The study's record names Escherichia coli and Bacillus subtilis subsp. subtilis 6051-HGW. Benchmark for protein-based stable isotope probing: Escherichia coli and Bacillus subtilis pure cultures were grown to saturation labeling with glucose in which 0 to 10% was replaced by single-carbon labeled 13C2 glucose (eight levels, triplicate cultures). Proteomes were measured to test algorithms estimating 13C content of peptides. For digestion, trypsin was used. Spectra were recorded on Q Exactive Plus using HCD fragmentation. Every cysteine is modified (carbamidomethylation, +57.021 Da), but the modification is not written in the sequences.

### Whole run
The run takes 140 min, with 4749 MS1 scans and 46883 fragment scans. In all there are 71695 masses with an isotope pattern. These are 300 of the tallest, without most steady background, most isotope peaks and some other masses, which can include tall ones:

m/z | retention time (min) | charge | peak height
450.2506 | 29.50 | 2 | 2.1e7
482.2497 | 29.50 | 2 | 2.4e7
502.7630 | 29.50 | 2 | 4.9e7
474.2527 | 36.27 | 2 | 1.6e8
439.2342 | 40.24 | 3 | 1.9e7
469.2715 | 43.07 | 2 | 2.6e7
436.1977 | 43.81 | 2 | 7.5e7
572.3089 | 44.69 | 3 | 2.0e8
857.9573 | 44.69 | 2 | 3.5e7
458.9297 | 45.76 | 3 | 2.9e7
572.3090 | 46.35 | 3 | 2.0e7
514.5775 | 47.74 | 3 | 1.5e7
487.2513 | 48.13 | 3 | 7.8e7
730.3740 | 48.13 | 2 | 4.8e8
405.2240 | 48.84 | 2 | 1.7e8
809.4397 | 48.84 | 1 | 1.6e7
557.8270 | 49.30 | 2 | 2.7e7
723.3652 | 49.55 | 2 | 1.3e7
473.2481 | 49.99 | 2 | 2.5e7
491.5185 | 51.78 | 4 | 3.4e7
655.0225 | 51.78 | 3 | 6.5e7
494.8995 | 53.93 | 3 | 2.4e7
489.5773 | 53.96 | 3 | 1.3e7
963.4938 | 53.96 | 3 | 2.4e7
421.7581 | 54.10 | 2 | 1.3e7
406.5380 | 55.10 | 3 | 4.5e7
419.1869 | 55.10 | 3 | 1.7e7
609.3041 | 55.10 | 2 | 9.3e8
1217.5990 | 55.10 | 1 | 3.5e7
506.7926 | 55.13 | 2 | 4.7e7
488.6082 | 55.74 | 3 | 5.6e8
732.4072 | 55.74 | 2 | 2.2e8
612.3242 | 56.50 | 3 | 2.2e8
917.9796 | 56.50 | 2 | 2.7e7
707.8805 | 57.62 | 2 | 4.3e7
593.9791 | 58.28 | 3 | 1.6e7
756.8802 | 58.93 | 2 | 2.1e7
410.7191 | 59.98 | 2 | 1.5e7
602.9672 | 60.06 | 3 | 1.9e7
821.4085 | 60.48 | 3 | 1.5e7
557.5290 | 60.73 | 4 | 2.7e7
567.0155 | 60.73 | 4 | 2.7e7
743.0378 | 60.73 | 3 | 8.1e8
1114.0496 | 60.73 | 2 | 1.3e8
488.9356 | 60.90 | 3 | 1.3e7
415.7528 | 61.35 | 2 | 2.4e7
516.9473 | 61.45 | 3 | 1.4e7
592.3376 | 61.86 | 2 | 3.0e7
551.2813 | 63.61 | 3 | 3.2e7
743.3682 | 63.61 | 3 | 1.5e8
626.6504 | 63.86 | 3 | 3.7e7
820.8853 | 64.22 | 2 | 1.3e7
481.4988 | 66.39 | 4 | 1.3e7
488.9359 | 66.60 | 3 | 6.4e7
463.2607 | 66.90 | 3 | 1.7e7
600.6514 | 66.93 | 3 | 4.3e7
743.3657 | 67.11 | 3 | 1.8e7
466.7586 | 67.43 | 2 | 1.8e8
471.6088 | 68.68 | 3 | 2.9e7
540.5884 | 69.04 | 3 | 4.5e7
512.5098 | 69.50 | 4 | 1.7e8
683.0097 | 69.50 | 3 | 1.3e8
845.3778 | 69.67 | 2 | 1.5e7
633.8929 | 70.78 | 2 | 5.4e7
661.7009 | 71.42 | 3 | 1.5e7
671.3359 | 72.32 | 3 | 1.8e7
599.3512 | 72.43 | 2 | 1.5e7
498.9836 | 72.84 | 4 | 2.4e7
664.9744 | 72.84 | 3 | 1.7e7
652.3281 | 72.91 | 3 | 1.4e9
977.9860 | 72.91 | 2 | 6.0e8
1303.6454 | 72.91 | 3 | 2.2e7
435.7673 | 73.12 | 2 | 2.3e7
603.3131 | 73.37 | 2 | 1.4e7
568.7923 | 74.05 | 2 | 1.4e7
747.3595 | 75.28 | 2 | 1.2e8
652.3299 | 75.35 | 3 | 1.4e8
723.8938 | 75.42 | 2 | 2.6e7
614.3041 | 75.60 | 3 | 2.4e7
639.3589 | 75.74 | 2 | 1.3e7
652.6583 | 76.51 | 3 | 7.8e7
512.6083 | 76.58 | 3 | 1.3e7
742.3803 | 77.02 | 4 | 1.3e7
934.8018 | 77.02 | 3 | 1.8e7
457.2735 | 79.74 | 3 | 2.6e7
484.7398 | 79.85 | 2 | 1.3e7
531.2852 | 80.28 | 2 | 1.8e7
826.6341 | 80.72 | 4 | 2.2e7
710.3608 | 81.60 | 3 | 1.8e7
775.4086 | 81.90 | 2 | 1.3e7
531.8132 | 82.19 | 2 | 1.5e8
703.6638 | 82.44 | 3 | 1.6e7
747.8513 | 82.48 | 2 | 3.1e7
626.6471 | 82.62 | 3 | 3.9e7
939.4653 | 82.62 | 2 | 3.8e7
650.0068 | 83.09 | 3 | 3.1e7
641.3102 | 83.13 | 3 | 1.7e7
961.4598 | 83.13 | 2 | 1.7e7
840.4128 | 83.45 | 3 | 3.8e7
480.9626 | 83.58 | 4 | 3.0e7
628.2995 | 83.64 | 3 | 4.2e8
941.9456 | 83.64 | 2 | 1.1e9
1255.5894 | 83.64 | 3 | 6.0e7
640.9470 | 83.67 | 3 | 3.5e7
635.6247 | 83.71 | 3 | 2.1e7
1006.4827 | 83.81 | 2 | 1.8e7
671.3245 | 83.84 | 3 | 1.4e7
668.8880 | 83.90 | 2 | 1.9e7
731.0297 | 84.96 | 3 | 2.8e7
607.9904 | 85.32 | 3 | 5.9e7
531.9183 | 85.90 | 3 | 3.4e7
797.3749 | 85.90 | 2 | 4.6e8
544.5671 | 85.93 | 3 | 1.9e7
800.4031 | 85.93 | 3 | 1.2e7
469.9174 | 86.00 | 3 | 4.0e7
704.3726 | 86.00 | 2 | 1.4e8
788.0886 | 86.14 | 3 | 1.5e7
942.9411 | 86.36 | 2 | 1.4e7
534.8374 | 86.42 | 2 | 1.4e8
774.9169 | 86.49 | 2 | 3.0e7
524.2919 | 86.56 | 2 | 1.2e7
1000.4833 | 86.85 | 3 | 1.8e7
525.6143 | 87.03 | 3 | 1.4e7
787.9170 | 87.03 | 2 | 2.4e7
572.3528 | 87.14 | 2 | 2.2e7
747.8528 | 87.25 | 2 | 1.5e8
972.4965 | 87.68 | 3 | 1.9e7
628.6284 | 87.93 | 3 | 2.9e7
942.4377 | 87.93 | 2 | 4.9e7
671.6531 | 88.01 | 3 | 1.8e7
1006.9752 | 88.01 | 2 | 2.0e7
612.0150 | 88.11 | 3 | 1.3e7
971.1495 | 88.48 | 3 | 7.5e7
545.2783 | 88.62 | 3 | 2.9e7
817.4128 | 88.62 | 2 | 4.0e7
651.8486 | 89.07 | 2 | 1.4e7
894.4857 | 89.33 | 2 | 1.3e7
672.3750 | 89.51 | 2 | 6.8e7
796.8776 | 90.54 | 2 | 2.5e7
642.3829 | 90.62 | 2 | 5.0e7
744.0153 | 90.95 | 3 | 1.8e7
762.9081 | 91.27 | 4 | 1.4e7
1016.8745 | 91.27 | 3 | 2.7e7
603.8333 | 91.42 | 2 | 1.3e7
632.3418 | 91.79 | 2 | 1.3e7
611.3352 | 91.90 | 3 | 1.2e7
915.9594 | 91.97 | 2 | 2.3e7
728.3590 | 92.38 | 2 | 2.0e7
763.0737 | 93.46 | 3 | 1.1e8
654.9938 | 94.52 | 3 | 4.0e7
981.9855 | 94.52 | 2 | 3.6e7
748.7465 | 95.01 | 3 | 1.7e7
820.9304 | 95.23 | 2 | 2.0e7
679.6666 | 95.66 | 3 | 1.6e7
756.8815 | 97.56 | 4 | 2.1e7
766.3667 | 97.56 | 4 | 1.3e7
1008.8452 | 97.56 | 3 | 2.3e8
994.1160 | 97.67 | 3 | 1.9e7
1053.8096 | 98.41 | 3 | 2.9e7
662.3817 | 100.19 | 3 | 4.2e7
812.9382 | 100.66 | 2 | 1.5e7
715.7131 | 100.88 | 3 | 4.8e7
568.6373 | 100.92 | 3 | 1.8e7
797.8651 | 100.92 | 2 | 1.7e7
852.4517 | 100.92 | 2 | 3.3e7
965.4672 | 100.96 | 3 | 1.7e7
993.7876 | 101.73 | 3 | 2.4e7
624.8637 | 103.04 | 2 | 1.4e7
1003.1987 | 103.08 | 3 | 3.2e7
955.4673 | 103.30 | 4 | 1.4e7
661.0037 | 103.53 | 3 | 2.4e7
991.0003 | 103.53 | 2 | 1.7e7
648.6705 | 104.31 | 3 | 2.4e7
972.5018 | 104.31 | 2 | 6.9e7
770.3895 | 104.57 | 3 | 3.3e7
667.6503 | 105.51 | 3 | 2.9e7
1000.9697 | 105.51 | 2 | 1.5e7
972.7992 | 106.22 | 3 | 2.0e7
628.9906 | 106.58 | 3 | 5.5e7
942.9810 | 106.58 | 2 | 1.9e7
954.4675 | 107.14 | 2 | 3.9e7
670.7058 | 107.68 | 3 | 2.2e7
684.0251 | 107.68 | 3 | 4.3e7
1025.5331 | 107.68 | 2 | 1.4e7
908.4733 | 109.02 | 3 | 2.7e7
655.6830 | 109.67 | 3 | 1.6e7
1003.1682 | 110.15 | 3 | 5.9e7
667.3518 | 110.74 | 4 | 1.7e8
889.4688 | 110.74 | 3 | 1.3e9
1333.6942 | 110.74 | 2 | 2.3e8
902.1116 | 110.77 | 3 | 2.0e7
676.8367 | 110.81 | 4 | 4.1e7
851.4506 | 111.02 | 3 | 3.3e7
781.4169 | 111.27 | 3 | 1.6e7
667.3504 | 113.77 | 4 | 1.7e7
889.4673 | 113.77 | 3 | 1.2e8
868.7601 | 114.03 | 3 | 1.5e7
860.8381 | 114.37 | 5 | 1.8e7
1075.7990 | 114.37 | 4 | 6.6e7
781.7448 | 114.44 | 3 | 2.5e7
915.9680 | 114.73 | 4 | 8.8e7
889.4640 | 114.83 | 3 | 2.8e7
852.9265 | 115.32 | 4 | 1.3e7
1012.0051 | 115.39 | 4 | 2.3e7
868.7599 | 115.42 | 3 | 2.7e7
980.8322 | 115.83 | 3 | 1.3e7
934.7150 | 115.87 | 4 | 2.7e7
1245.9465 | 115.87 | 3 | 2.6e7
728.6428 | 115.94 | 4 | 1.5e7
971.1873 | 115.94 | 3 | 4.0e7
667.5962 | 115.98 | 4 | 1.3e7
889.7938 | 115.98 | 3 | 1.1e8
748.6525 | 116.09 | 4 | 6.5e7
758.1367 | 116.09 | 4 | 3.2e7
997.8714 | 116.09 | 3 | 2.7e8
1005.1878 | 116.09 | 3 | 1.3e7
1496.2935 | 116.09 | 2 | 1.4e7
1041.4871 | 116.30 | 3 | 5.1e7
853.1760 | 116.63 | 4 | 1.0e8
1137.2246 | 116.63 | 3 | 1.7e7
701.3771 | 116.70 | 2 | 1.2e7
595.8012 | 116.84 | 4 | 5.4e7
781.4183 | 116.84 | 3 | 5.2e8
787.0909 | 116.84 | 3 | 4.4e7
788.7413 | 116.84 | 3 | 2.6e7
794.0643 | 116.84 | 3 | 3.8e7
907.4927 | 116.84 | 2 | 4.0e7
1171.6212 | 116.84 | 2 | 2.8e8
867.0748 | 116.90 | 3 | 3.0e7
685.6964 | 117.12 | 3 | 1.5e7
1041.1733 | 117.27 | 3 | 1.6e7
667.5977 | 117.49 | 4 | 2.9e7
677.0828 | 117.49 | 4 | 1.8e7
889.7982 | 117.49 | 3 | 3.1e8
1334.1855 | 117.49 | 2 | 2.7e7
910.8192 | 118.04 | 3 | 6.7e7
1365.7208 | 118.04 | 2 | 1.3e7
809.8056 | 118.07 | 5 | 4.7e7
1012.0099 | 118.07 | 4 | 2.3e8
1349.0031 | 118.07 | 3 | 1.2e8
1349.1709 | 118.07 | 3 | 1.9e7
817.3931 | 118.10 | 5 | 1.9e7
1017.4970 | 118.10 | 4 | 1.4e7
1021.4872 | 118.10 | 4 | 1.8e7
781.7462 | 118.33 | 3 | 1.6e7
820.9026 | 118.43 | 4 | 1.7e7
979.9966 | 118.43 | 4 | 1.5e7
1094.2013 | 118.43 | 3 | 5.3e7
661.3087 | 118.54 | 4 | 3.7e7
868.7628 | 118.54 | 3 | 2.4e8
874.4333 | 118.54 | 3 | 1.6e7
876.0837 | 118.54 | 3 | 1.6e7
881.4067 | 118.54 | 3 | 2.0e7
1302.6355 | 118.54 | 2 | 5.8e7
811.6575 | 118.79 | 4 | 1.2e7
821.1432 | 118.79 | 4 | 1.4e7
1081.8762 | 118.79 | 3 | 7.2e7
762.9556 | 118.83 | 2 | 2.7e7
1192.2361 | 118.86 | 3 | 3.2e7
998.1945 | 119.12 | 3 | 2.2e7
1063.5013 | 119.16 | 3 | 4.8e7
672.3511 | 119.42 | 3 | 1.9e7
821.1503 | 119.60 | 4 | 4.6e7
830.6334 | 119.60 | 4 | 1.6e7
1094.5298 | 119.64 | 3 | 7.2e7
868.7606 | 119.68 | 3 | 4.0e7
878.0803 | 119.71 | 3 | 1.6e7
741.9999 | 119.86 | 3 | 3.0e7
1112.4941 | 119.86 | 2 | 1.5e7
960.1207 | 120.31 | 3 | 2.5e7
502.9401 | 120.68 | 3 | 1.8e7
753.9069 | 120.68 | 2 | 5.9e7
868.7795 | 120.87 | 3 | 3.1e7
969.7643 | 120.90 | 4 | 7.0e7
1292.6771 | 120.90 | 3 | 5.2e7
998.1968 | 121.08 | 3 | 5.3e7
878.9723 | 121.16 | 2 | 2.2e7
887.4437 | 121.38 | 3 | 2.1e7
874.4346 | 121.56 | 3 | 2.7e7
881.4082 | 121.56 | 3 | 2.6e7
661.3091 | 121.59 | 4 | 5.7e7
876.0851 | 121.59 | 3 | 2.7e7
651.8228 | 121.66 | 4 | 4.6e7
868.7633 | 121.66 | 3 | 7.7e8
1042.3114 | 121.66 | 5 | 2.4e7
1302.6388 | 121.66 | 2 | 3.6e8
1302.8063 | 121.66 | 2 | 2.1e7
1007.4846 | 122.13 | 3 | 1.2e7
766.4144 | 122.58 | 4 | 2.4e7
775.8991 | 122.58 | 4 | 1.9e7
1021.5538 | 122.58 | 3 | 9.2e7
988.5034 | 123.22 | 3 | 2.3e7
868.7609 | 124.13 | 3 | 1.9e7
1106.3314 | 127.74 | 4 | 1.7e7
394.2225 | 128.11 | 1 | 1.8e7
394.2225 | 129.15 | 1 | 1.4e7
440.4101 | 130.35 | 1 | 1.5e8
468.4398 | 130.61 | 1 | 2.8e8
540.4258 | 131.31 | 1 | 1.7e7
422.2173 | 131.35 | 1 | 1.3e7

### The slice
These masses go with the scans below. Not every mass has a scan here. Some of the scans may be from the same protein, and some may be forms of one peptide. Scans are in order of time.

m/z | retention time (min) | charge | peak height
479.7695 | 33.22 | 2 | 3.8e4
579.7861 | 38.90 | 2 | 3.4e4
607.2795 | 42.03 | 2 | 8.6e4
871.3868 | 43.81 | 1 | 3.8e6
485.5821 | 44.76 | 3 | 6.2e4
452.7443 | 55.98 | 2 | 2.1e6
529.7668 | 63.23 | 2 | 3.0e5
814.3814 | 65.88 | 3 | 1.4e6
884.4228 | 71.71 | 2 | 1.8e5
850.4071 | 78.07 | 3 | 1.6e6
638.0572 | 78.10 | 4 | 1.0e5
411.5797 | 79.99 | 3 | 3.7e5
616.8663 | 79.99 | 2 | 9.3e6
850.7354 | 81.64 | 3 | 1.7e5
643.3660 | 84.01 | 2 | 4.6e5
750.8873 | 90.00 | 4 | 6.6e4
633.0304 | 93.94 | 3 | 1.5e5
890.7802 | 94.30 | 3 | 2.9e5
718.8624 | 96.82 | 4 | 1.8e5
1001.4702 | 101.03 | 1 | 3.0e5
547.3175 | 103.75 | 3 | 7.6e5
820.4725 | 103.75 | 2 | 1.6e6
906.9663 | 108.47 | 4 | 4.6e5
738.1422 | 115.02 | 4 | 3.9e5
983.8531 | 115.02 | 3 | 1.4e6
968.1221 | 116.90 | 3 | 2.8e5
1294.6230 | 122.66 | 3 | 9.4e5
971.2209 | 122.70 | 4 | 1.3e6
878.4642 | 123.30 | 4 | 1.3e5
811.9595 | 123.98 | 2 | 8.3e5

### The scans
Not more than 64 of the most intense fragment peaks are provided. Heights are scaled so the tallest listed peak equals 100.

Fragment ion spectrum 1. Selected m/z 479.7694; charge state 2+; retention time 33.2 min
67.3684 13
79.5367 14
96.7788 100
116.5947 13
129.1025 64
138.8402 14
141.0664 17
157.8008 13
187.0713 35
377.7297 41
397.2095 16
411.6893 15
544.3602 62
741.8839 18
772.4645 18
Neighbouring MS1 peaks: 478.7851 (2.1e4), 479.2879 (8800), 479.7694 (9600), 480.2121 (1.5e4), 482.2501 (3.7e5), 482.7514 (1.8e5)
Peptide: ADEVLQKR (highly likely, 90%)
From: NADH dehydrogenase (ahpF, P42974)
Peak annotations:
544.3602,y4
772.4645,y6 +EV
187.0713,b2 +AD
377.7297,y6-H2O++

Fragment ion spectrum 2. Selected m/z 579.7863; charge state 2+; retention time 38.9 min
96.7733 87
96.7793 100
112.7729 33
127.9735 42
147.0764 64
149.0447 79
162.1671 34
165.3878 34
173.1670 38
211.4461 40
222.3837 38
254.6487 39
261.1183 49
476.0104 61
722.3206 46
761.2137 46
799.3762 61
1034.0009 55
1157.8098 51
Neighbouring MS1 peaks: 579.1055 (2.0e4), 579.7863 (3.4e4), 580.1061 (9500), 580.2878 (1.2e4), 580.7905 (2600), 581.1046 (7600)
Peptide: [Gln->pyro-Glu]-QAIAHHSAVNQ (highly likely, 90%)
From: Acetylornithine aminotransferase (argD, P36839)
Peak annotations:
147.0764,y1 +Q
261.1183,y2 +N
799.3762,b8

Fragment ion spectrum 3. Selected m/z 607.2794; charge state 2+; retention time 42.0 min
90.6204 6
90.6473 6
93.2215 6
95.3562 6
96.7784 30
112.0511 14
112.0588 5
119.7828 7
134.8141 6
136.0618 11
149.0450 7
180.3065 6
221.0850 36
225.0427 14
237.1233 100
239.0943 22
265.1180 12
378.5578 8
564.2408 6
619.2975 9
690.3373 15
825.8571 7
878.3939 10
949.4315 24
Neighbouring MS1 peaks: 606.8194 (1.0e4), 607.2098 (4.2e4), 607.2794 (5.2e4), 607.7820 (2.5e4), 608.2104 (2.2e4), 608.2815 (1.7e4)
Peptide: TYAGMAATGQDK (highly likely, 90%)
From: Acetylornithine aminotransferase (argD, P36839)
Peak annotations:
619.2975,y6
690.3373,y7 +A
878.3939,y9 +GM
949.4315,y10 +A
265.1180,b2 +TY
237.1233,a2

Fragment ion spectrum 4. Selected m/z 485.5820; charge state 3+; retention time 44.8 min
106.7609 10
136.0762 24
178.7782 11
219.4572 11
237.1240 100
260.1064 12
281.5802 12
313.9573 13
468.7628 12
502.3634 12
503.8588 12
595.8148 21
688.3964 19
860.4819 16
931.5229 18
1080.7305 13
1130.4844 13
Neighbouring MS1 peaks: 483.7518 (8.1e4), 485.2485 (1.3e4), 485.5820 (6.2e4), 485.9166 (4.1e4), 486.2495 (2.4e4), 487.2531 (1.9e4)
Peptide: TYAGMAATGQDKIK (highly likely, 90%)
From: Acetylornithine aminotransferase (argD, P36839)
Peak annotations:
688.3964,y6
860.4819,y8 +AT
931.5229,y9 +A
595.8148,y12++ +AGM
237.1240,a2
260.1064,internal AGM
136.0762,imm. Y

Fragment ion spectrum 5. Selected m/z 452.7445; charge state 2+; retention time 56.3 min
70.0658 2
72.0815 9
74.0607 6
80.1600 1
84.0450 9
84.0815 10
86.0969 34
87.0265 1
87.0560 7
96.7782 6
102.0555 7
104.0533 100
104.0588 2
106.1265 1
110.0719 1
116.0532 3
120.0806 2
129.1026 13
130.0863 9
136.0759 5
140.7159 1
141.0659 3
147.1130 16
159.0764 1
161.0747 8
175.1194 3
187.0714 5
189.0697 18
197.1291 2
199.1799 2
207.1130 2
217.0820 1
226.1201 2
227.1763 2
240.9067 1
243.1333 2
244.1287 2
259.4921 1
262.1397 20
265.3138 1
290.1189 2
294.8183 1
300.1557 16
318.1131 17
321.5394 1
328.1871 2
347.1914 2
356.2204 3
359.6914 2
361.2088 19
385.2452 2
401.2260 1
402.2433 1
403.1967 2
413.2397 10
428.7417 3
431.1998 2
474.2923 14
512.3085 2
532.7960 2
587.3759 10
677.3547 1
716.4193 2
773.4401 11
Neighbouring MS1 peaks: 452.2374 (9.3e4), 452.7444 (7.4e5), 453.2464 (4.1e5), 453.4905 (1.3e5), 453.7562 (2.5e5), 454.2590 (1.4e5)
Peptide: MGEIIVDK (almost certain, 99%)
From: NADH dehydrogenase (ahpF, P42974)
Peak annotations:
147.1130,y1 +K
262.1397,y2 +D
361.2088,y3 +V
474.2923,y4 +I
587.3759,y5 +I
716.4193,y6 +E
773.4401,y7 +G
189.0697,b2 +MG
318.1131,b3 +E
431.1998,b4 +I
129.1026,y1-H2O
130.0863,y1-NH3
244.1287,y2-H2O
161.0747,a2
290.1189,a3
159.0764,internal GE-CO
187.0714,internal GE
199.1799,internal II-CO
227.1763,internal II
243.1333,internal EI
300.1557,internal GEI
328.1871,internal IVD
356.2204,internal EII
413.2397,internal GEII
72.0815,imm. V
84.0450,imm. E-H2O
84.0815,imm. K-NH3
86.0969,imm. L/I
102.0555,imm. E
104.0533,imm. M

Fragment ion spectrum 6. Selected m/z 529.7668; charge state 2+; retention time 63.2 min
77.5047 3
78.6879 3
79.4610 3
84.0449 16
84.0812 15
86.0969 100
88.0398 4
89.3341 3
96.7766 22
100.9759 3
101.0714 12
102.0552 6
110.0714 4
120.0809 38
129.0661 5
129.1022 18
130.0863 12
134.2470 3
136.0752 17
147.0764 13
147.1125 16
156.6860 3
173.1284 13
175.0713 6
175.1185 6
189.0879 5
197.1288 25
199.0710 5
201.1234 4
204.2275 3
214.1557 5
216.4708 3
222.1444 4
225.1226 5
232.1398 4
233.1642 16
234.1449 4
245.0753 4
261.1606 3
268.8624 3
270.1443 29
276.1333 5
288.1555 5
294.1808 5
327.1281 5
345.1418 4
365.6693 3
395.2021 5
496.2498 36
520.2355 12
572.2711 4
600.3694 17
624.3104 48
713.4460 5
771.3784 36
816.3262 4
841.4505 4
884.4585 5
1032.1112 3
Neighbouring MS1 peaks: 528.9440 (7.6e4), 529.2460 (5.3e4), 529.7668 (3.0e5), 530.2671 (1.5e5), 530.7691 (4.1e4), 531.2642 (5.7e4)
Peptide: SSLFQTYGR (almost certain, 99%)
From: Acetylornithine aminotransferase (argD, P36839)
Peak annotations:
175.1185,y1 +R
232.1398,y2 +G
395.2021,y3 +Y
496.2498,y4 +T
624.3104,y5 +Q
771.3784,y6 +F
884.4585,y7 +L
175.0713,b2 +SS
288.1555,b3 +L
270.1443,b3-H2O
147.0764,a2
173.1284,internal SL-CO
201.1234,internal SL
233.1642,internal LF-CO
261.1606,internal LF
276.1333,internal FQ
84.0449,imm. Q-NH3
86.0969,imm. L/I
101.0714,imm. Q
120.0809,imm. F
136.0752,imm. Y

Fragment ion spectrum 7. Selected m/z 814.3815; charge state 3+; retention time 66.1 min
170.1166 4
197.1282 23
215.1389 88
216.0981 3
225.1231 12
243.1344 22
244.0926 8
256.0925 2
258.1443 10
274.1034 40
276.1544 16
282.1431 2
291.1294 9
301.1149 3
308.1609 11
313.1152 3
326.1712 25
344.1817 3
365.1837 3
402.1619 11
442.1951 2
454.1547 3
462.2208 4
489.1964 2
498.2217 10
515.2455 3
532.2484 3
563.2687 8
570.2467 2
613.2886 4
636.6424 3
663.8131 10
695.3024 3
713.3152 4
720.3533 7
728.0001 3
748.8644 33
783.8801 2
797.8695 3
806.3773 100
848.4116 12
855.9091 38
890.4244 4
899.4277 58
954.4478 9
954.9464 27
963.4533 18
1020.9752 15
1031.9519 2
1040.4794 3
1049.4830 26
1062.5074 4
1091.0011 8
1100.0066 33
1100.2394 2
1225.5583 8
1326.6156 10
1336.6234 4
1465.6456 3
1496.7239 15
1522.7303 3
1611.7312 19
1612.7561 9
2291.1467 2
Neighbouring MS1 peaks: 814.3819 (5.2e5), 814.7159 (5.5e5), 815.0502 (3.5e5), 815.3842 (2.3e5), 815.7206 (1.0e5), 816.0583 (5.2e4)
Peptide: EITGDQSVN[Deamidated]GITYVDRETGEEK (almost certain, 99%)
From: NADH dehydrogenase (ahpF, P42974)
Peak annotations:
276.1544,y2 +EK
462.2208,y4 +GE
563.2687,y5 +T
848.4116,y7 +RE
1062.5074,y9 +VD
1225.5583,y10 +Y
613.2886,y10++
1326.6156,y11 +T
663.8131,y11++
720.3533,y12++ +I
1496.7239,y13 +G
748.8644,y13++
806.3773,y14++ +N[Deamidated]
855.9091,y15++ +V
899.4277,y16++ +S
1020.9752,y18++ +DQ
1049.4830,y19++ +G
1100.0066,y20++ +T
243.1344,b2 +EI
344.1817,b3 +T
258.1443,y2-H2O
797.8695,y14-NH3++
890.4244,y16-H2O++
954.4478,y17-H2O++
954.9464,y17-NH3++
1040.4794,y19-H2O++
1091.0011,y20-H2O++
225.1231,b2-H2O
326.1712,b3-H2O
498.2217,b5-H2O
713.3152,b7-H2O
215.1389,a2
216.0981,internal QS
244.0926,internal DQ
256.0925,internal TGD-H2O
274.1034,internal TGD
301.1149,internal GDQ
402.1619,internal TGDQ

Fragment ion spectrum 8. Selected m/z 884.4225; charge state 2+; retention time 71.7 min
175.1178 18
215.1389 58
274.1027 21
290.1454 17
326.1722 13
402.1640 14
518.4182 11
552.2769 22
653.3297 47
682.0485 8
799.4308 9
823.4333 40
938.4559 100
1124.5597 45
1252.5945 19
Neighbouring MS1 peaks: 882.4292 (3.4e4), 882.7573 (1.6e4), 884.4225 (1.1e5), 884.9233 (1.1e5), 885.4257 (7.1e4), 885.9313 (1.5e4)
Relative to scan 7, the neutral mass is about 673.29 Da lighter. Moved by the same mass: that scan's y7 to 175.1178 (y1 here), y10 to 552.2769 (y4 here), y11 to 653.3297 (y5 here), y13 to 823.4333 (y7 here).
Peptide: EITGDQSVN[Deamidated]GITYVDR (almost certain, 99%)
From: NADH dehydrogenase (ahpF, P42974)
Peak annotations:
175.1178,y1 +R
290.1454,y2 +D
552.2769,y4 +YV
653.3297,y5 +T
823.4333,y7 +GI
938.4559,y8 +N[Deamidated]
1124.5597,y10 +SV
1252.5945,y11 +Q
326.1722,b3-H2O
215.1389,a2
274.1027,internal TGD
402.1640,internal TGDQ

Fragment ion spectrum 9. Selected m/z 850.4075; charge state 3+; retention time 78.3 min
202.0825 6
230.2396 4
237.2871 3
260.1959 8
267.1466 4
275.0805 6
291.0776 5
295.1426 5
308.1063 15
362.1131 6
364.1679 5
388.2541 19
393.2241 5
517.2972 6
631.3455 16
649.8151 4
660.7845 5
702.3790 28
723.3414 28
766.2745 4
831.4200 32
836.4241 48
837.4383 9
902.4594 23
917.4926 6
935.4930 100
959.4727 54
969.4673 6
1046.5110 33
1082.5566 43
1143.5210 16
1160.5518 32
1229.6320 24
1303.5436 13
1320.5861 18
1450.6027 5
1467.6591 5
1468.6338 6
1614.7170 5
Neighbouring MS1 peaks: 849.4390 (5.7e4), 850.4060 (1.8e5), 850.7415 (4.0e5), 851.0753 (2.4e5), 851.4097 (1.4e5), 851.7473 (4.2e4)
Peptide: LAAHSAGDLVFFCNSGAEANEGAIK (almost certain, 99%)
From: Acetylornithine aminotransferase (argD, P36839)
Peak annotations:
260.1959,y2 +IK
388.2541,y4 +GA
517.2972,y5 +E
631.3455,y6 +N
702.3790,y7 +A
831.4200,y8 +E
902.4594,y9 +A
959.4727,y10 +G
1046.5110,y11 +S
1160.5518,y12 +N
1320.5861,y13 +C
1467.6591,y14 +F
1614.7170,y15 +F
393.2241,b4
723.3414,b8
836.4241,b9 +L
935.4930,b10 +V
1082.5566,b11 +F
1229.6320,b12 +F
1143.5210,y12-NH3
1303.5436,y13-NH3
267.1466,b6-H2O++
917.4926,b10-H2O
202.0825,internal NS
275.0805,internal CN
295.1426,internal FF
308.1063,internal FC
362.1131,internal CNS

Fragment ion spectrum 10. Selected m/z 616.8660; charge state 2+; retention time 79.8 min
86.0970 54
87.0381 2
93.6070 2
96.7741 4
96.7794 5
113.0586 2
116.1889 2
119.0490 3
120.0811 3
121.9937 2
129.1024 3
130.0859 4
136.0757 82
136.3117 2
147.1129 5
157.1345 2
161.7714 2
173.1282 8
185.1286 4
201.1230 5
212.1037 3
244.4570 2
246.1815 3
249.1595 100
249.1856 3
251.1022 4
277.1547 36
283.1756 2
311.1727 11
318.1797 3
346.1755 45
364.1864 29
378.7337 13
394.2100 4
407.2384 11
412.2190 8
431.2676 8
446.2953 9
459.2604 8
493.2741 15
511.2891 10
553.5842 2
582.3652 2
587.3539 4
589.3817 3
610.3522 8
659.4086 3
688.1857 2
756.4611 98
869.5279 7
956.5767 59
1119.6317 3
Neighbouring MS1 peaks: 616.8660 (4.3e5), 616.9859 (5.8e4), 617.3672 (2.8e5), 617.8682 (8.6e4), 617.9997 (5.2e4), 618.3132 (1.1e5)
Peptide: LYSLPNVTVVK (almost certain, 99%)
From: NADH dehydrogenase (ahpF, P42974)
Peak annotations:
147.1129,y1 +K
246.1815,y2 +V
446.2953,y4 +TV
659.4086,y6 +NV
756.4611,y7 +P
378.7337,y7++
956.5767,y9 +SL
1119.6317,y10 +Y
277.1547,b2 +LY
364.1864,b3 +S
129.1024,y1-H2O
130.0859,y1-NH3
346.1755,b3-H2O
459.2604,b4-H2O
249.1595,a2
173.1282,internal SL-CO
201.1230,internal SL
212.1037,internal PN
251.1022,internal YS
311.1727,internal PNV
412.2190,internal SLPN
511.2891,internal PNVTV
610.3522,internal PNVTVV
86.0970,imm. L/I
136.0757,imm. Y

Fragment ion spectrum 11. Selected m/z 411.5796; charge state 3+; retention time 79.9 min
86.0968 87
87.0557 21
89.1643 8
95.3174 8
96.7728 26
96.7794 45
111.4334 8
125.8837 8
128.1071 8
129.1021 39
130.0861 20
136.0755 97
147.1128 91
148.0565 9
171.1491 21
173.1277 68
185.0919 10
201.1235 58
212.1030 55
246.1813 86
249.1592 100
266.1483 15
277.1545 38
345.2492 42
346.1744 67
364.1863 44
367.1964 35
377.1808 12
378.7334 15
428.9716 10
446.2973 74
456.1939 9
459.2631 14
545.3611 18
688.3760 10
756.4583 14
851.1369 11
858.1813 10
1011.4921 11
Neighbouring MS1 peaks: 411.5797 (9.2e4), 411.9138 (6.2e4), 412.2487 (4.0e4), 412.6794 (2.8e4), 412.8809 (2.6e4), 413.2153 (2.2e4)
Same neutral mass as scan 10, at another charge and at about the same time. The peaks in common include scan 10's b2, b3, y1, y2, y4, y7 and y7++.
Peptide: LYSLPNVTVVK (almost certain, 99%)
From: NADH dehydrogenase (ahpF, P42974)
Peak annotations:
147.1128,y1 +K
246.1813,y2 +V
345.2492,y3 +V
173.1277,y3++
446.2973,y4 +T
545.3611,y5 +V
756.4583,y7 +PN
378.7334,y7++
277.1545,b2 +LY
364.1863,b3 +S
129.1021,y1-H2O
130.0861,y1-NH3
346.1744,b3-H2O
459.2631,b4-H2O
249.1592,a2
201.1235,internal SL
212.1030,internal PN
86.0968,imm. L/I
87.0557,imm. N
136.0755,imm. Y

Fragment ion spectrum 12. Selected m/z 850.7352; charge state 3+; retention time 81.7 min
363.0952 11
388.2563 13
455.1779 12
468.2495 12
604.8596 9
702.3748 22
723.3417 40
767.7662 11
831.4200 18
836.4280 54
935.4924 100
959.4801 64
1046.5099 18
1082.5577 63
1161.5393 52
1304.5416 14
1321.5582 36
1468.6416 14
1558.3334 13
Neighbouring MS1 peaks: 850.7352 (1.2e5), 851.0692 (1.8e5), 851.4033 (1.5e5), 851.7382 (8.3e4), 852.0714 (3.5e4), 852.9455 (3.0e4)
Relative to scan 9, the neutral mass is about 0.98 Da heavier. Shared peaks include scan 9's b9, b10, b11, y4, y7, y8, y10 and y11. Moved by the same mass: scan 9's y12 to 1161.5393, y13 to 1321.5582, y14 to 1468.6416.
Peptide: LAAHSAGDLVFFCN[Deamidated]SGAEANEGAIK (highly likely, 90%)
From: Acetylornithine aminotransferase (argD, P36839)
Peak annotations:
388.2563,y4
702.3748,y7 +ANE
831.4200,y8 +E
959.4801,y10 +GA
1046.5099,y11 +S
1161.5393,y12 +N[Deamidated]
1321.5582,y13 +C
1468.6416,y14 +F
723.3417,b8
836.4280,b9 +L
935.4924,b10 +V
468.2495,b10++
1082.5577,b11 +F
1304.5416,y13-NH3
363.0952,internal CN[Deamidated]S
455.1779,internal FFC

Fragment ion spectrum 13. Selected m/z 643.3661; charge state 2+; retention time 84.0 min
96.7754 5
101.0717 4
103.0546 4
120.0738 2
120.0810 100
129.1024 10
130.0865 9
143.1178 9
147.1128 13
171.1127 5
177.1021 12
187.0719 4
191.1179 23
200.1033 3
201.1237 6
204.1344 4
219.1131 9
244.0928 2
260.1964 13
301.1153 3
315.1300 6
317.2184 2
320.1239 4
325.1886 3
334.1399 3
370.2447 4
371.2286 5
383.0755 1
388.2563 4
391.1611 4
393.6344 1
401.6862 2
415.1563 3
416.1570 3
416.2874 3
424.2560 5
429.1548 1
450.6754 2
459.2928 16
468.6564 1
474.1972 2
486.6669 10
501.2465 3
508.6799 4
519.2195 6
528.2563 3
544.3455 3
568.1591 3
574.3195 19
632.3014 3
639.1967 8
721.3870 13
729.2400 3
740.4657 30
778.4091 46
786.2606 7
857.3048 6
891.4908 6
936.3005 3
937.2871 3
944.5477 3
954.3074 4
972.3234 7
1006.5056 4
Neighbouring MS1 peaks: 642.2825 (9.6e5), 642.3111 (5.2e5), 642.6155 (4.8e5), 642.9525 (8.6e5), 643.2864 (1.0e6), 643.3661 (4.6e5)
Peptide: GLGNGFPVGAVIGK (almost certain, 99%)
From: Acetylornithine aminotransferase (argD, P36839)
Peak annotations:
147.1128,y1 +K
204.1344,y2 +G
317.2184,y3 +I
416.2874,y4 +V
544.3455,y6 +GA
740.4657,y8 +PV
944.5477,y10 +GF
171.1127,b2 +GL
129.1024,y1-H2O
130.0865,y1-NH3
528.2563,b6-H2O
143.1178,a2
325.1886,internal PVGA
424.2560,internal PVGAV
120.0810,imm. F

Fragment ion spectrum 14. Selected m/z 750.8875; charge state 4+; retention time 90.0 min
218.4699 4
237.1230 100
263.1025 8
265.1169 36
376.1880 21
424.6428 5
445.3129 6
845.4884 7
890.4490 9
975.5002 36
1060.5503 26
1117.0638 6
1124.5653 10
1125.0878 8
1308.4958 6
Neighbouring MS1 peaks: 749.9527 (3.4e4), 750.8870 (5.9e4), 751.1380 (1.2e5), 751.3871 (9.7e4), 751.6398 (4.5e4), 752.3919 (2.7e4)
Peptide: TYLDFIQGIAVSNLGHCHEAVTEAVKK (about even, 60%); else something unlisted (about even, 40%)
From: Acetylornithine aminotransferase (argD, P36839), if the peptide is right
Peak annotations:
445.3129,y4
890.4490,y16++
975.5002,y18++ +AV
1060.5503,y20++ +GI
1124.5653,y21++ +Q
265.1169,b2 +TY
237.1230,a2
263.1025,internal DF
376.1880,internal LDF

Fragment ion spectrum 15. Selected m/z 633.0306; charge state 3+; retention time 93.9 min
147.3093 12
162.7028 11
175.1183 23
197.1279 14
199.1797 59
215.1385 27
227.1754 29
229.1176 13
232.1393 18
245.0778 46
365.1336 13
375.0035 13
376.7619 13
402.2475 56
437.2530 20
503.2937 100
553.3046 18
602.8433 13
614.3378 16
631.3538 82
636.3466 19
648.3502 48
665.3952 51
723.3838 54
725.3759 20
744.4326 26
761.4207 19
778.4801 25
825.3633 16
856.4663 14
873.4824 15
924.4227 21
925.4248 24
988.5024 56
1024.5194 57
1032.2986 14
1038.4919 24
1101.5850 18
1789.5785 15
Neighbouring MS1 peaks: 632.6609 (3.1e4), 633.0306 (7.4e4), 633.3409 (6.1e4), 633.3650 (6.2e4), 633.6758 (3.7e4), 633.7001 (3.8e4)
Peptide: EKQALLIIDEIQTGIGR (almost certain, 99%)
From: Acetylornithine aminotransferase (argD, P36839)
Peak annotations:
175.1183,y1 +R
232.1393,y2 +G
402.2475,y4 +GI
503.2937,y5 +T
631.3538,y6 +Q
744.4326,y7 +I
873.4824,y8 +E
988.5024,y9 +D
1101.5850,y10 +I
665.3952,b6-H2O
778.4801,b7-H2O
199.1797,internal LL-CO
227.1754,internal LL
229.1176,internal ID
245.0778,internal DE

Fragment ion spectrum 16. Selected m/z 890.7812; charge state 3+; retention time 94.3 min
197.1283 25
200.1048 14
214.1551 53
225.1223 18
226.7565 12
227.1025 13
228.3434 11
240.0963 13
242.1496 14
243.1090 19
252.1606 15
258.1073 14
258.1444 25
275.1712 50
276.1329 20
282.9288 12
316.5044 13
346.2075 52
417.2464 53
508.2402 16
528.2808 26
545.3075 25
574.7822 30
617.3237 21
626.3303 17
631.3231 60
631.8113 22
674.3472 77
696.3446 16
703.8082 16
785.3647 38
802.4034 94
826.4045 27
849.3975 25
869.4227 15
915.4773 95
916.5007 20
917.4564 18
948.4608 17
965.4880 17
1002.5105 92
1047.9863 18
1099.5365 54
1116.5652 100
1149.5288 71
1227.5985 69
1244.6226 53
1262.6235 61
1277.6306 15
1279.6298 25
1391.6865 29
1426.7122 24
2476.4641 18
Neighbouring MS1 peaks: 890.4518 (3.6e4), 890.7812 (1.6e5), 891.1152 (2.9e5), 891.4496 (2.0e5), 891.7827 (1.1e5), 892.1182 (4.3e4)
Peptide: QLDSVWHVSNLFQNSLQEQAAQK (almost certain, 99%)
From: Acetylornithine aminotransferase (argD, P36839)
Peak annotations:
275.1712,y2 +QK
346.2075,y3 +A
417.2464,y4 +A
545.3075,y5 +Q
674.3472,y6 +E
802.4034,y7 +Q
915.4773,y8 +L
1002.5105,y9 +S
1116.5652,y10 +N
1244.6226,y11 +Q
1391.6865,y12 +F
696.3446,y12++
242.1496,b2 +QL
965.4880,b8
1279.6298,b11 +SNL
1426.7122,b12 +F
1262.6235,b22++
258.1444,y2-NH3
528.2808,y5-NH3
785.3647,y7-NH3
1099.5365,y10-NH3
1227.5985,y11-NH3
225.1223,b2-NH3
849.3975,b7-NH3
948.4608,b8-NH3
1149.5288,b10-NH3
574.7822,b10-H2O++
631.3231,b11-H2O++
631.8113,b11-NH3++
826.4045,b14-NH3++
869.4227,b15-H2O++
214.1551,a2
200.1048,internal QA
240.0963,internal QE-H2O
243.1090,internal QN
258.1073,internal QE
276.1329,internal FQ

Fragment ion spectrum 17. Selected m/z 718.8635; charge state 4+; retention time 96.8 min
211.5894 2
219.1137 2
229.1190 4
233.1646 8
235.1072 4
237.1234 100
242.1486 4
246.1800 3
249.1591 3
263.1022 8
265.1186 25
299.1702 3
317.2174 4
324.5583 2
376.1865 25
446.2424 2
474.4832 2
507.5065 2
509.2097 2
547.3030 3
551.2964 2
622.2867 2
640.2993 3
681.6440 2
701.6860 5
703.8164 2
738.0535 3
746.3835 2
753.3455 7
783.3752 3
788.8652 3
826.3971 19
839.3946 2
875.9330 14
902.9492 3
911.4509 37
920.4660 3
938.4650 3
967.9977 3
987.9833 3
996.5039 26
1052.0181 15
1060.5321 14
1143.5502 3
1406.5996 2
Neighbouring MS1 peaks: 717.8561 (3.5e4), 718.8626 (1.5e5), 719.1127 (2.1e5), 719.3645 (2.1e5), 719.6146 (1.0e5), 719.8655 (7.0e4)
Peptide: TYLDFIQGIAVSNLGHCHEAVTEAVK (highly likely, 90%)
From: Acetylornithine aminotransferase (argD, P36839)
Peak annotations:
246.1800,y2 +VK
317.2174,y3 +A
1143.5502,y10
826.3971,y15++
875.9330,y16++ +V
911.4509,y17++ +A
967.9977,y18++ +I
996.5039,y19++ +G
1060.5321,y20++ +Q
265.1186,b2 +TY
640.2993,b5 +LDF
938.4650,b8 +IQG
987.9833,y19-NH3++
1052.0181,y20-NH3++
622.2867,b5-H2O
237.1234,a2
229.1190,internal LD
235.1072,internal DF-CO
242.1486,internal IQ
263.1022,internal DF
299.1702,internal IQG
376.1865,internal LDF
446.2424,internal FIQG

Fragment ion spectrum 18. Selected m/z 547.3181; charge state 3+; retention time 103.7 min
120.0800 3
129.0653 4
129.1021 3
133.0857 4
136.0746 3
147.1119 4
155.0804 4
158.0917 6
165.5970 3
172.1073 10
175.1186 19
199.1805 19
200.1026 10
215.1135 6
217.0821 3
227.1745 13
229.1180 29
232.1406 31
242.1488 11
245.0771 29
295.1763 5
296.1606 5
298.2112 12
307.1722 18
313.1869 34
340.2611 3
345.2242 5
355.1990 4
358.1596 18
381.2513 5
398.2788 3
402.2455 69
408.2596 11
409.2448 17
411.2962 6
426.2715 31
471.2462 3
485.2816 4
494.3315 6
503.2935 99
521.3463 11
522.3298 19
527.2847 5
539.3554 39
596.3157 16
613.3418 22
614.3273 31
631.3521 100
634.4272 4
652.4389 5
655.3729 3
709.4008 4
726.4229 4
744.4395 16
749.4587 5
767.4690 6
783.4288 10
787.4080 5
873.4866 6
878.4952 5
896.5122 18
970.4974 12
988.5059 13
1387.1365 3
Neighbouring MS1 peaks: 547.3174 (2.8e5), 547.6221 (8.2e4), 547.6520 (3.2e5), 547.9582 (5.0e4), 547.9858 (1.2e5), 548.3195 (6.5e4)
Relative to scan 15, this peptide measures about 257.14 Da lighter. Recurring here: that scan's y1, y2, y4, y5, y6, y7, y8 and y9.
Peptide: QALLIIDEIQTGIGR (almost certain, 99%)
From: Acetylornithine aminotransferase (argD, P36839)
Peak annotations:
175.1186,y1 +R
232.1406,y2 +G
345.2242,y3 +I
402.2455,y4 +G
503.2935,y5 +T
631.3521,y6 +Q
744.4395,y7 +I
873.4866,y8 +E
988.5059,y9 +D
200.1026,b2 +QA
313.1869,b3 +L
426.2715,b4 +L
539.3554,b5 +I
652.4389,b6 +I
767.4690,b7 +D
896.5122,b8 +E
158.0917,y1-NH3
215.1135,y2-NH3
485.2816,y5-H2O
613.3418,y6-H2O
614.3273,y6-NH3
307.1722,y6-H2O++
726.4229,y7-H2O
970.4974,y9-H2O
655.3729,y12-H2O++
295.1763,b3-H2O
296.1606,b3-NH3
408.2596,b4-H2O
409.2448,b4-NH3
521.3463,b5-H2O
522.3298,b5-NH3
634.4272,b6-H2O
749.4587,b7-H2O
878.4952,b8-H2O
172.1073,a2
398.2788,a4
199.1805,internal LL-CO
217.0821,internal DE-CO
227.1745,internal LL
229.1180,internal ID
242.1488,internal IQ
245.0771,internal DE
298.2112,internal ALL
340.2611,internal LLI
358.1596,internal IDE
411.2962,internal ALLI
471.2462,internal IIDE

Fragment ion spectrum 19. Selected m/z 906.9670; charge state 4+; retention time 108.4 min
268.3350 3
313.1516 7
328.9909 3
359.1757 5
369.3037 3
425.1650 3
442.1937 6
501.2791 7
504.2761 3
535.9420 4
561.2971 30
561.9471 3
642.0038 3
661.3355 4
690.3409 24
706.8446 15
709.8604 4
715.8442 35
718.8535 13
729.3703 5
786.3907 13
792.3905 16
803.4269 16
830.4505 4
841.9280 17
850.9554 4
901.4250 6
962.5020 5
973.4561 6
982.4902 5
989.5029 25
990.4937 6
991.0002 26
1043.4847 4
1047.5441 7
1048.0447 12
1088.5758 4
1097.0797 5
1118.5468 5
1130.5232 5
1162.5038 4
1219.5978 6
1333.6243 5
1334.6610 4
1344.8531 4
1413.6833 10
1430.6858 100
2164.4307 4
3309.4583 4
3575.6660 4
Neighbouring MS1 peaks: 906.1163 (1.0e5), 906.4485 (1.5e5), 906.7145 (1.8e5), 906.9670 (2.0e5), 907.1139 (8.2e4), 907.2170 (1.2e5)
Peptide: ETGEEKHVELQGVFVQIGLVPNTEWLEGTVER as its M+2 isotope (highly likely, 90%)
From: NADH dehydrogenase (ahpF, P42974)
Peak annotations:
504.2761,y4
561.2971,y5 +G
690.3409,y6 +E
803.4269,y7 +L
989.5029,y8 +W
1118.5468,y9 +E
1219.5978,y10 +T
1333.6243,y11 +N
1430.6858,y12 +P
715.8442,y12++
718.8535,b13++
792.3905,b14++ +F
841.9280,b15++ +V
962.5020,b17++ +QI
642.0038,b17+++
991.0002,b18++ +G
1047.5441,b19++ +L
1097.0797,b20++ +V
786.3907,y7-NH3
1413.6833,y12-NH3
706.8446,y12-H2O++
709.8604,b13-H2O++
982.4902,b18-NH3++
1088.5758,b20-NH3++
313.1516,internal PNT
442.1937,internal PNTE
1048.0447,b19++ M+1

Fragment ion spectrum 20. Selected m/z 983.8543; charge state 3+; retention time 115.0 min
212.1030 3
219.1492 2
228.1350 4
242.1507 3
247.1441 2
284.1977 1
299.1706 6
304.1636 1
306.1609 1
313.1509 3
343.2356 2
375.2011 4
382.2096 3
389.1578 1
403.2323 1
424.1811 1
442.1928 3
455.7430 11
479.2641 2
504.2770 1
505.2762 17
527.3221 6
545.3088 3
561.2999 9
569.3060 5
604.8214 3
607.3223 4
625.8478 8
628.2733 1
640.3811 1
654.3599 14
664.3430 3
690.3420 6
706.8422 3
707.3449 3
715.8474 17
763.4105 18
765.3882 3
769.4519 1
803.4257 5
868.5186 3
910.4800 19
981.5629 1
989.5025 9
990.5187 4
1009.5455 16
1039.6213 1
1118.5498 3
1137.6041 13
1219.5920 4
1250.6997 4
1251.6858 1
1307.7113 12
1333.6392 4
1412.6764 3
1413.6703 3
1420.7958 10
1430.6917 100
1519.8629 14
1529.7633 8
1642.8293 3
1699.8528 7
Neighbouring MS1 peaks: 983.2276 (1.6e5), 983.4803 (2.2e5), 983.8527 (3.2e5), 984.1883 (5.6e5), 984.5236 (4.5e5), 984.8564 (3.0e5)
Peptide: HVELQGVFVQIGLVPNTEWLEGTVER (almost certain, 99%)
From: NADH dehydrogenase (ahpF, P42974)
Peak annotations:
304.1636,y2 +ER
403.2323,y3 +V
504.2770,y4 +T
561.2999,y5 +G
690.3420,y6 +E
803.4257,y7 +L
989.5025,y8 +W
1118.5498,y9 +E
1219.5920,y10 +T
1333.6392,y11 +N
1430.6917,y12 +P
715.8474,y12++
1529.7633,y13 +V
765.3882,y13++
1642.8293,y14 +L
1699.8528,y15 +G
479.2641,b4
607.3223,b5 +Q
664.3430,b6 +G
763.4105,b7 +V
382.2096,b7++
910.4800,b8 +F
455.7430,b8++
1009.5455,b9 +V
505.2762,b9++
1137.6041,b10 +Q
569.3060,b10++
1250.6997,b11 +I
625.8478,b11++
1307.7113,b12 +G
654.3599,b12++
1420.7958,b13 +L
1519.8629,b14 +V
1412.6764,y12-H2O
1413.6703,y12-NH3
706.8422,y12-H2O++
707.3449,y12-NH3++
212.1030,internal PN
219.1492,internal VF-CO
228.1350,internal VQ
242.1507,internal LQ
247.1441,internal VF
284.1977,internal IGL
299.1706,internal LQG
313.1509,internal PNT
375.2011,internal FVQ
442.1928,internal PNTE
628.2733,internal PNTEW

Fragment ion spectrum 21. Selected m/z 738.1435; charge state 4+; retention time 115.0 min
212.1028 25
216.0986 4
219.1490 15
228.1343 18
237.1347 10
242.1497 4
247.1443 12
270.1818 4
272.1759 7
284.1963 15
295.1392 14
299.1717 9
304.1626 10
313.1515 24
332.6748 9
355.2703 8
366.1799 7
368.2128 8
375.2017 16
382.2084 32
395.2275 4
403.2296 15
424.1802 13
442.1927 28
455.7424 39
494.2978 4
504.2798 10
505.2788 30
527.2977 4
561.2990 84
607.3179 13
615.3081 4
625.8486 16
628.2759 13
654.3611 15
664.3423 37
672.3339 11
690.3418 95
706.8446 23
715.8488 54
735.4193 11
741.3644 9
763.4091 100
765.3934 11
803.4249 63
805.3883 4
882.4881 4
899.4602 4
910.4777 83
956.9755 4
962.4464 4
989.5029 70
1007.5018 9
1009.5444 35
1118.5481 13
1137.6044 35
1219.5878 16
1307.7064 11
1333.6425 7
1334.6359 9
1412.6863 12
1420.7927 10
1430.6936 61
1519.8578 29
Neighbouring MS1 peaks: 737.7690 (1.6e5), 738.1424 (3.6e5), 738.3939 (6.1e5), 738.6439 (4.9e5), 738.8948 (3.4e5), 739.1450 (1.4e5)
Same neutral mass as scan 20, at another charge and at about the same time. The peaks in common include that scan's y6, y7, y8, y9, y10, y11, y12 and y12++.
Peptide: HVELQGVFVQIGLVPNTEWLEGTVER (almost certain, 99%)
From: NADH dehydrogenase (ahpF, P42974)
Peak annotations:
304.1626,y2 +ER
403.2296,y3 +V
504.2798,y4 +T
561.2990,y5 +G
690.3418,y6 +E
803.4249,y7 +L
989.5029,y8 +W
1118.5481,y9 +E
1219.5878,y10 +T
1333.6425,y11 +N
1430.6936,y12 +P
715.8488,y12++
237.1347,b2 +HV
366.1799,b3 +E
607.3179,b5 +LQ
664.3423,b6 +G
332.6748,b6++
763.4091,b7 +V
382.2084,b7++
910.4777,b8 +F
455.7424,b8++
1009.5444,b9 +V
505.2788,b9++
1137.6044,b10 +Q
625.8486,b11++ +I
1307.7064,b12 +G
654.3611,b12++
1420.7927,b13 +L
1519.8578,b14 +V
672.3339,y6-H2O
1412.6863,y12-H2O
706.8446,y12-H2O++
735.4193,a7
882.4881,a8
212.1028,internal PN
216.0986,internal NT
219.1490,internal VF-CO
228.1343,internal VQ
242.1497,internal LQ
247.1443,internal VF
270.1818,internal GLV
284.1963,internal IGL
295.1392,internal PNT-H2O
299.1717,internal LQG
313.1515,internal PNT
375.2017,internal FVQ
442.1927,internal PNTE
628.2759,internal PNTEW
1334.6359,y11 M+1

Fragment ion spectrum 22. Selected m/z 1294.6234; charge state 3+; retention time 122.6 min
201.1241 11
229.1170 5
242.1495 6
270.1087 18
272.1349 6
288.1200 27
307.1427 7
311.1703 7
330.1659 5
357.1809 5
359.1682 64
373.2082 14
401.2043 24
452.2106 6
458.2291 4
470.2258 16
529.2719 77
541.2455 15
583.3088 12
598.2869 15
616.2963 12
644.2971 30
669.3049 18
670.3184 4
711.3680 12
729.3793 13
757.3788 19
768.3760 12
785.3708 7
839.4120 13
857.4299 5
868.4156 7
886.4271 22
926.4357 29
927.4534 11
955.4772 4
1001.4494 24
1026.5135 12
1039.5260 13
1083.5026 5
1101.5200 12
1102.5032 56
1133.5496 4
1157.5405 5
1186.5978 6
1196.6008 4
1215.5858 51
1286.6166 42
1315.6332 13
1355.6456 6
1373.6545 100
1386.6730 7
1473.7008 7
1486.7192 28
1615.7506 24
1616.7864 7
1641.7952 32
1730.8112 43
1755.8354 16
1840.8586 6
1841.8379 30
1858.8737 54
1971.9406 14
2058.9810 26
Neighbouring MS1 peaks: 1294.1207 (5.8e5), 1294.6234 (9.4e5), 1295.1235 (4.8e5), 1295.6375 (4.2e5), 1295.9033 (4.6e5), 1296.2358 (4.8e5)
Peptide: ALGEEGDIAAVMLETVQGEGGVNPASAEFLSAVQSFCK (highly likely, 90%)
From: Acetylornithine aminotransferase (argD, P36839)
Peak annotations:
307.1427,y2 +CK
541.2455,y4 +SF
669.3049,y5 +Q
768.3760,y6 +V
839.4120,y7 +A
926.4357,y8 +S
1039.5260,y9 +L
1186.5978,y10 +F
1315.6332,y11 +E
1386.6730,y12 +A
1473.7008,y13 +S
1641.7952,y15 +PA
1755.8354,y16 +N
242.1495,b3 +ALG
785.3708,b8
927.4534,b10 +AA
1026.5135,b11 +V
1157.5405,b12 +M
1840.8586,y36-NH3++
757.3788,a8

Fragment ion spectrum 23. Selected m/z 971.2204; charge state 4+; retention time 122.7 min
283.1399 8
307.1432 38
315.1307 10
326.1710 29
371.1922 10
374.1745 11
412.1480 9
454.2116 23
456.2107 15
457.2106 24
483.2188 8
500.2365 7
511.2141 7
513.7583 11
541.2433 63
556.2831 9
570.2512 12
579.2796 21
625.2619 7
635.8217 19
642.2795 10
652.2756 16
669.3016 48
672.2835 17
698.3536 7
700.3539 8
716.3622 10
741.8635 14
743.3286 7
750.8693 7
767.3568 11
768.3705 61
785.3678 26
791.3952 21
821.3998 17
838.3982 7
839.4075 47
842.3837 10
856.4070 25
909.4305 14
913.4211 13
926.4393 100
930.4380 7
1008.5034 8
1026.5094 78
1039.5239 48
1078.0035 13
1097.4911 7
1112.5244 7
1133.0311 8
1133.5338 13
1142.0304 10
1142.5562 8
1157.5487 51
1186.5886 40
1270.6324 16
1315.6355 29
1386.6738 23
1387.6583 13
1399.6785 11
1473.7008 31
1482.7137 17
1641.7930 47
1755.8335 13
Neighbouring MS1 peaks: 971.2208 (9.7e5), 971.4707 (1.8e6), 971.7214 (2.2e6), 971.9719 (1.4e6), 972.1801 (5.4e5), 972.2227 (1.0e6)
The same neutral mass as scan 22, in a different charge state and at about the same time. The peaks in common include that scan's y8, y9, y10, y11, y12, y13, y15 and y16.
Peptide: ALGEEGDIAAVMLETVQGEGGVNPASAEFLSAVQSFCK (almost certain, 99%)
From: Acetylornithine aminotransferase (argD, P36839)
Peak annotations:
307.1432,y2 +CK
454.2116,y3 +F
541.2433,y4 +S
669.3016,y5 +Q
768.3705,y6 +V
839.4075,y7 +A
926.4393,y8 +S
1039.5239,y9 +L
1186.5886,y10 +F
1315.6355,y11 +E
1386.6738,y12 +A
1473.7008,y13 +S
1641.7930,y15 +PA
821.3998,y15++
1755.8335,y16 +N
1078.0035,y21++
1142.0304,y22++ +Q
371.1922,b4
500.2365,b5 +E
672.2835,b7 +GD
785.3678,b8 +I
856.4070,b9 +A
1026.5094,b11 +AV
1157.5487,b12 +M
1270.6324,b13 +L
1399.6785,b14 +E
652.2756,y5-NH3
1133.0311,y22-H2O++
1133.5338,y22-NH3++
767.3568,b8-H2O
838.3982,b9-H2O
909.4305,b10-H2O
1008.5034,b11-H2O
1482.7137,b15-H2O
283.1399,internal NPA
315.1307,internal QGE
374.1745,internal MLE
456.2107,internal PASAE

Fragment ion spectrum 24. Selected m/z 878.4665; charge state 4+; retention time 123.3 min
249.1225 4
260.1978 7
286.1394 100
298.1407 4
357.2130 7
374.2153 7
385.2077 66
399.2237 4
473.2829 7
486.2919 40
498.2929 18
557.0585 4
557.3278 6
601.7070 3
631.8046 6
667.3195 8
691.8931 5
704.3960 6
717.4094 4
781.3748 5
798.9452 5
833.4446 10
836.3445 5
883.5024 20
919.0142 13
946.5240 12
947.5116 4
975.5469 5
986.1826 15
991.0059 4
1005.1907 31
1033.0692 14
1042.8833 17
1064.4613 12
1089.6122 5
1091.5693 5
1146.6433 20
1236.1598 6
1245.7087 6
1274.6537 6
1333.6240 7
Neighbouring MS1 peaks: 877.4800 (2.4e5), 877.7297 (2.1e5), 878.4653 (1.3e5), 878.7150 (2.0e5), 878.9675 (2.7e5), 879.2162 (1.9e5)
Peptide: DVAVIGGGNSGIEAAIDLAGIVNHVTVLEFAPELK plus a sodium ion in place of a proton (+21.982 Da), site not determined (highly likely, 90%)
From: NADH dehydrogenase (ahpF, P42974)
Peak annotations:
260.1978,y2 +LK
486.2919,y4 +PE
557.3278,y5 +A
704.3960,y6 +F
833.4446,y7 +E
946.5240,y8 +L
1146.6433,y10 +TV
1245.7087,y11 +V
691.8931,y12++ +H
883.5024,y16++
919.0142,y17++ +A
975.5469,y18++ +L
1033.0692,y19++ +D
1089.6122,y20++ +I
1236.1598,y23++ +E[Cation:Na]AA
986.1826,y29+++
1005.1907,y30+++ +G
1042.8833,y31+++ +I
286.1394,b3 +DVA
385.2077,b4 +V
498.2929,b5 +I
1333.6240,b15
1274.6537,b27-NH3++
357.2130,a4
298.1407,internal APE

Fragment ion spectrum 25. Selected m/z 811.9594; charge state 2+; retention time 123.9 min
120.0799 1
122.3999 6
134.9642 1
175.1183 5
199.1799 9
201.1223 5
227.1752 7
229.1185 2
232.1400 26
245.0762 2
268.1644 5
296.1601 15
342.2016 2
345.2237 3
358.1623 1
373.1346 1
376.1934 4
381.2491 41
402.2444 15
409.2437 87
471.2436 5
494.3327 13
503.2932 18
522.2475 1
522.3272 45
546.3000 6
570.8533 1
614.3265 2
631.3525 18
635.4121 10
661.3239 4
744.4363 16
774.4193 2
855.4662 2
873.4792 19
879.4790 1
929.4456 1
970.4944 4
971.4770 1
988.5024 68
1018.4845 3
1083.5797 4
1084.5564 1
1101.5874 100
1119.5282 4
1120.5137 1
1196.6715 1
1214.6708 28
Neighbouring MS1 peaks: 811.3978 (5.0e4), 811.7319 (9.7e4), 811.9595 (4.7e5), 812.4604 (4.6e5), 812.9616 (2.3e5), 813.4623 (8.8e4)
Compared with scan 18, this peptide measures about 17.03 Da lighter. Recurring here: scan 18's y2, y3, y4, y5, y6, y7, y8 and y9. Shifted by that mass: that scan's b3 to 296.1601, b4 to 409.2437, b5 to 522.3272, b6 to 635.4121, b8 to 879.4790.
Peptide: [Gln->pyro-Glu]-QALLIIDEIQTGIGR (almost certain, 99%)
From: Acetylornithine aminotransferase (argD, P36839)
Peak annotations:
175.1183,y1 +R
232.1400,y2 +G
345.2237,y3 +I
402.2444,y4 +G
503.2932,y5 +T
631.3525,y6 +Q
744.4363,y7 +I
873.4792,y8 +E
988.5024,y9 +D
1101.5874,y10 +I
1214.6708,y11 +I
296.1601,b3 +[Gln->pyro-Glu]-QAL
409.2437,b4 +L
522.3272,b5 +I
635.4121,b6 +I
879.4790,b8 +DE
614.3265,y6-NH3
855.4662,y8-H2O
970.4944,y9-H2O
971.4770,y9-NH3
1083.5797,y10-H2O
1084.5564,y10-NH3
1196.6715,y11-H2O
268.1644,a3
381.2491,a4
494.3327,a5
199.1799,internal LL-CO
201.1223,internal ID-CO
227.1752,internal LL
229.1185,internal ID
245.0762,internal DE
342.2016,internal IID
358.1623,internal IDE
471.2436,internal IIDE

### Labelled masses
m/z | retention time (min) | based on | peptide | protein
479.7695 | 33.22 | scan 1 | ADEVLQKR | ahpF
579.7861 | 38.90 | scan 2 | [Gln->pyro-Glu]-QAIAHHSAVNQ | argD
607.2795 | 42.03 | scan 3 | TYAGMAATGQDK | argD
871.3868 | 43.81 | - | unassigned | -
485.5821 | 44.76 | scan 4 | TYAGMAATGQDKIK | argD
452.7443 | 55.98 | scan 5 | MGEIIVDK | ahpF
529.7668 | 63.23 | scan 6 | SSLFQTYGR | argD
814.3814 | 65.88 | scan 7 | EITGDQSVN[Deamidated]GITYVDRETGEEK | ahpF
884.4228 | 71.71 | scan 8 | EITGDQSVN[Deamidated]GITYVDR | ahpF
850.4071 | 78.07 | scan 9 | LAAHSAGDLVFFCNSGAEANEGAIK | argD
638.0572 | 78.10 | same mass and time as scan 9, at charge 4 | LAAHSAGDLVFFCNSGAEANEGAIK | argD
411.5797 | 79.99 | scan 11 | LYSLPNVTVVK | ahpF
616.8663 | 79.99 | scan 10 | LYSLPNVTVVK | ahpF
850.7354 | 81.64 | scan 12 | LAAHSAGDLVFFCN[Deamidated]SGAEANEGAIK | argD
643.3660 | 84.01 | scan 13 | GLGNGFPVGAVIGK | argD
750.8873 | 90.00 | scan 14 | TYLDFIQGIAVSNLGHCHEAVTEAVKK (uncertain) | argD, if the peptide is right
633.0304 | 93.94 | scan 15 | EKQALLIIDEIQTGIGR | argD
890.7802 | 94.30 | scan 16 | QLDSVWHVSNLFQNSLQEQAAQK | argD
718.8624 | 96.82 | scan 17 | TYLDFIQGIAVSNLGHCHEAVTEAVK | argD
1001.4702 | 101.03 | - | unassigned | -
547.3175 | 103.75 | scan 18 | QALLIIDEIQTGIGR | argD
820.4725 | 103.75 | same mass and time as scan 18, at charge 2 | QALLIIDEIQTGIGR | argD
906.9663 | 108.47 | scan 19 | ETGEEKHVELQGVFVQIGLVPNTEWLEGTVER as its M+2 isotope | ahpF
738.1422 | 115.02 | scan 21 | HVELQGVFVQIGLVPNTEWLEGTVER | ahpF
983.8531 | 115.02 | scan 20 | HVELQGVFVQIGLVPNTEWLEGTVER | ahpF
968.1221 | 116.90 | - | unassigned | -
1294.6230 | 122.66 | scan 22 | ALGEEGDIAAVMLETVQGEGGVNPASAEFLSAVQSFCK | argD
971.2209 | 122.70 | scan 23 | ALGEEGDIAAVMLETVQGEGGVNPASAEFLSAVQSFCK | argD
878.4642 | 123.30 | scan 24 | DVAVIGGGNSGIEAAIDLAGIVNHVTVLEFAPELK plus a sodium ion in place of a proton (+21.982 Da), site not determined | ahpF
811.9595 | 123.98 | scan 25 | [Gln->pyro-Glu]-QALLIIDEIQTGIGR | argD

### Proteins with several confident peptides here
- Scans 1, 5, 7, 8, 10, 11, 19, 20, 21 and 24: 8 peptides of NADH dehydrogenase (ahpF, P42974). These scans cover residues 349-402, 408-455 and 458-465 of its 509 residues.
- Scans 2, 3, 4, 6, 9, 12, 13, 15, 16, 17, 18, 22, 23 and 25: 11 peptides of Acetylornithine aminotransferase (argD, P36839). These scans cover residues 2-10, 30-55, 57-104, 126-139, 162-216, 238-251 and 375-385 of its 385 residues. Scan 14 may belong here too.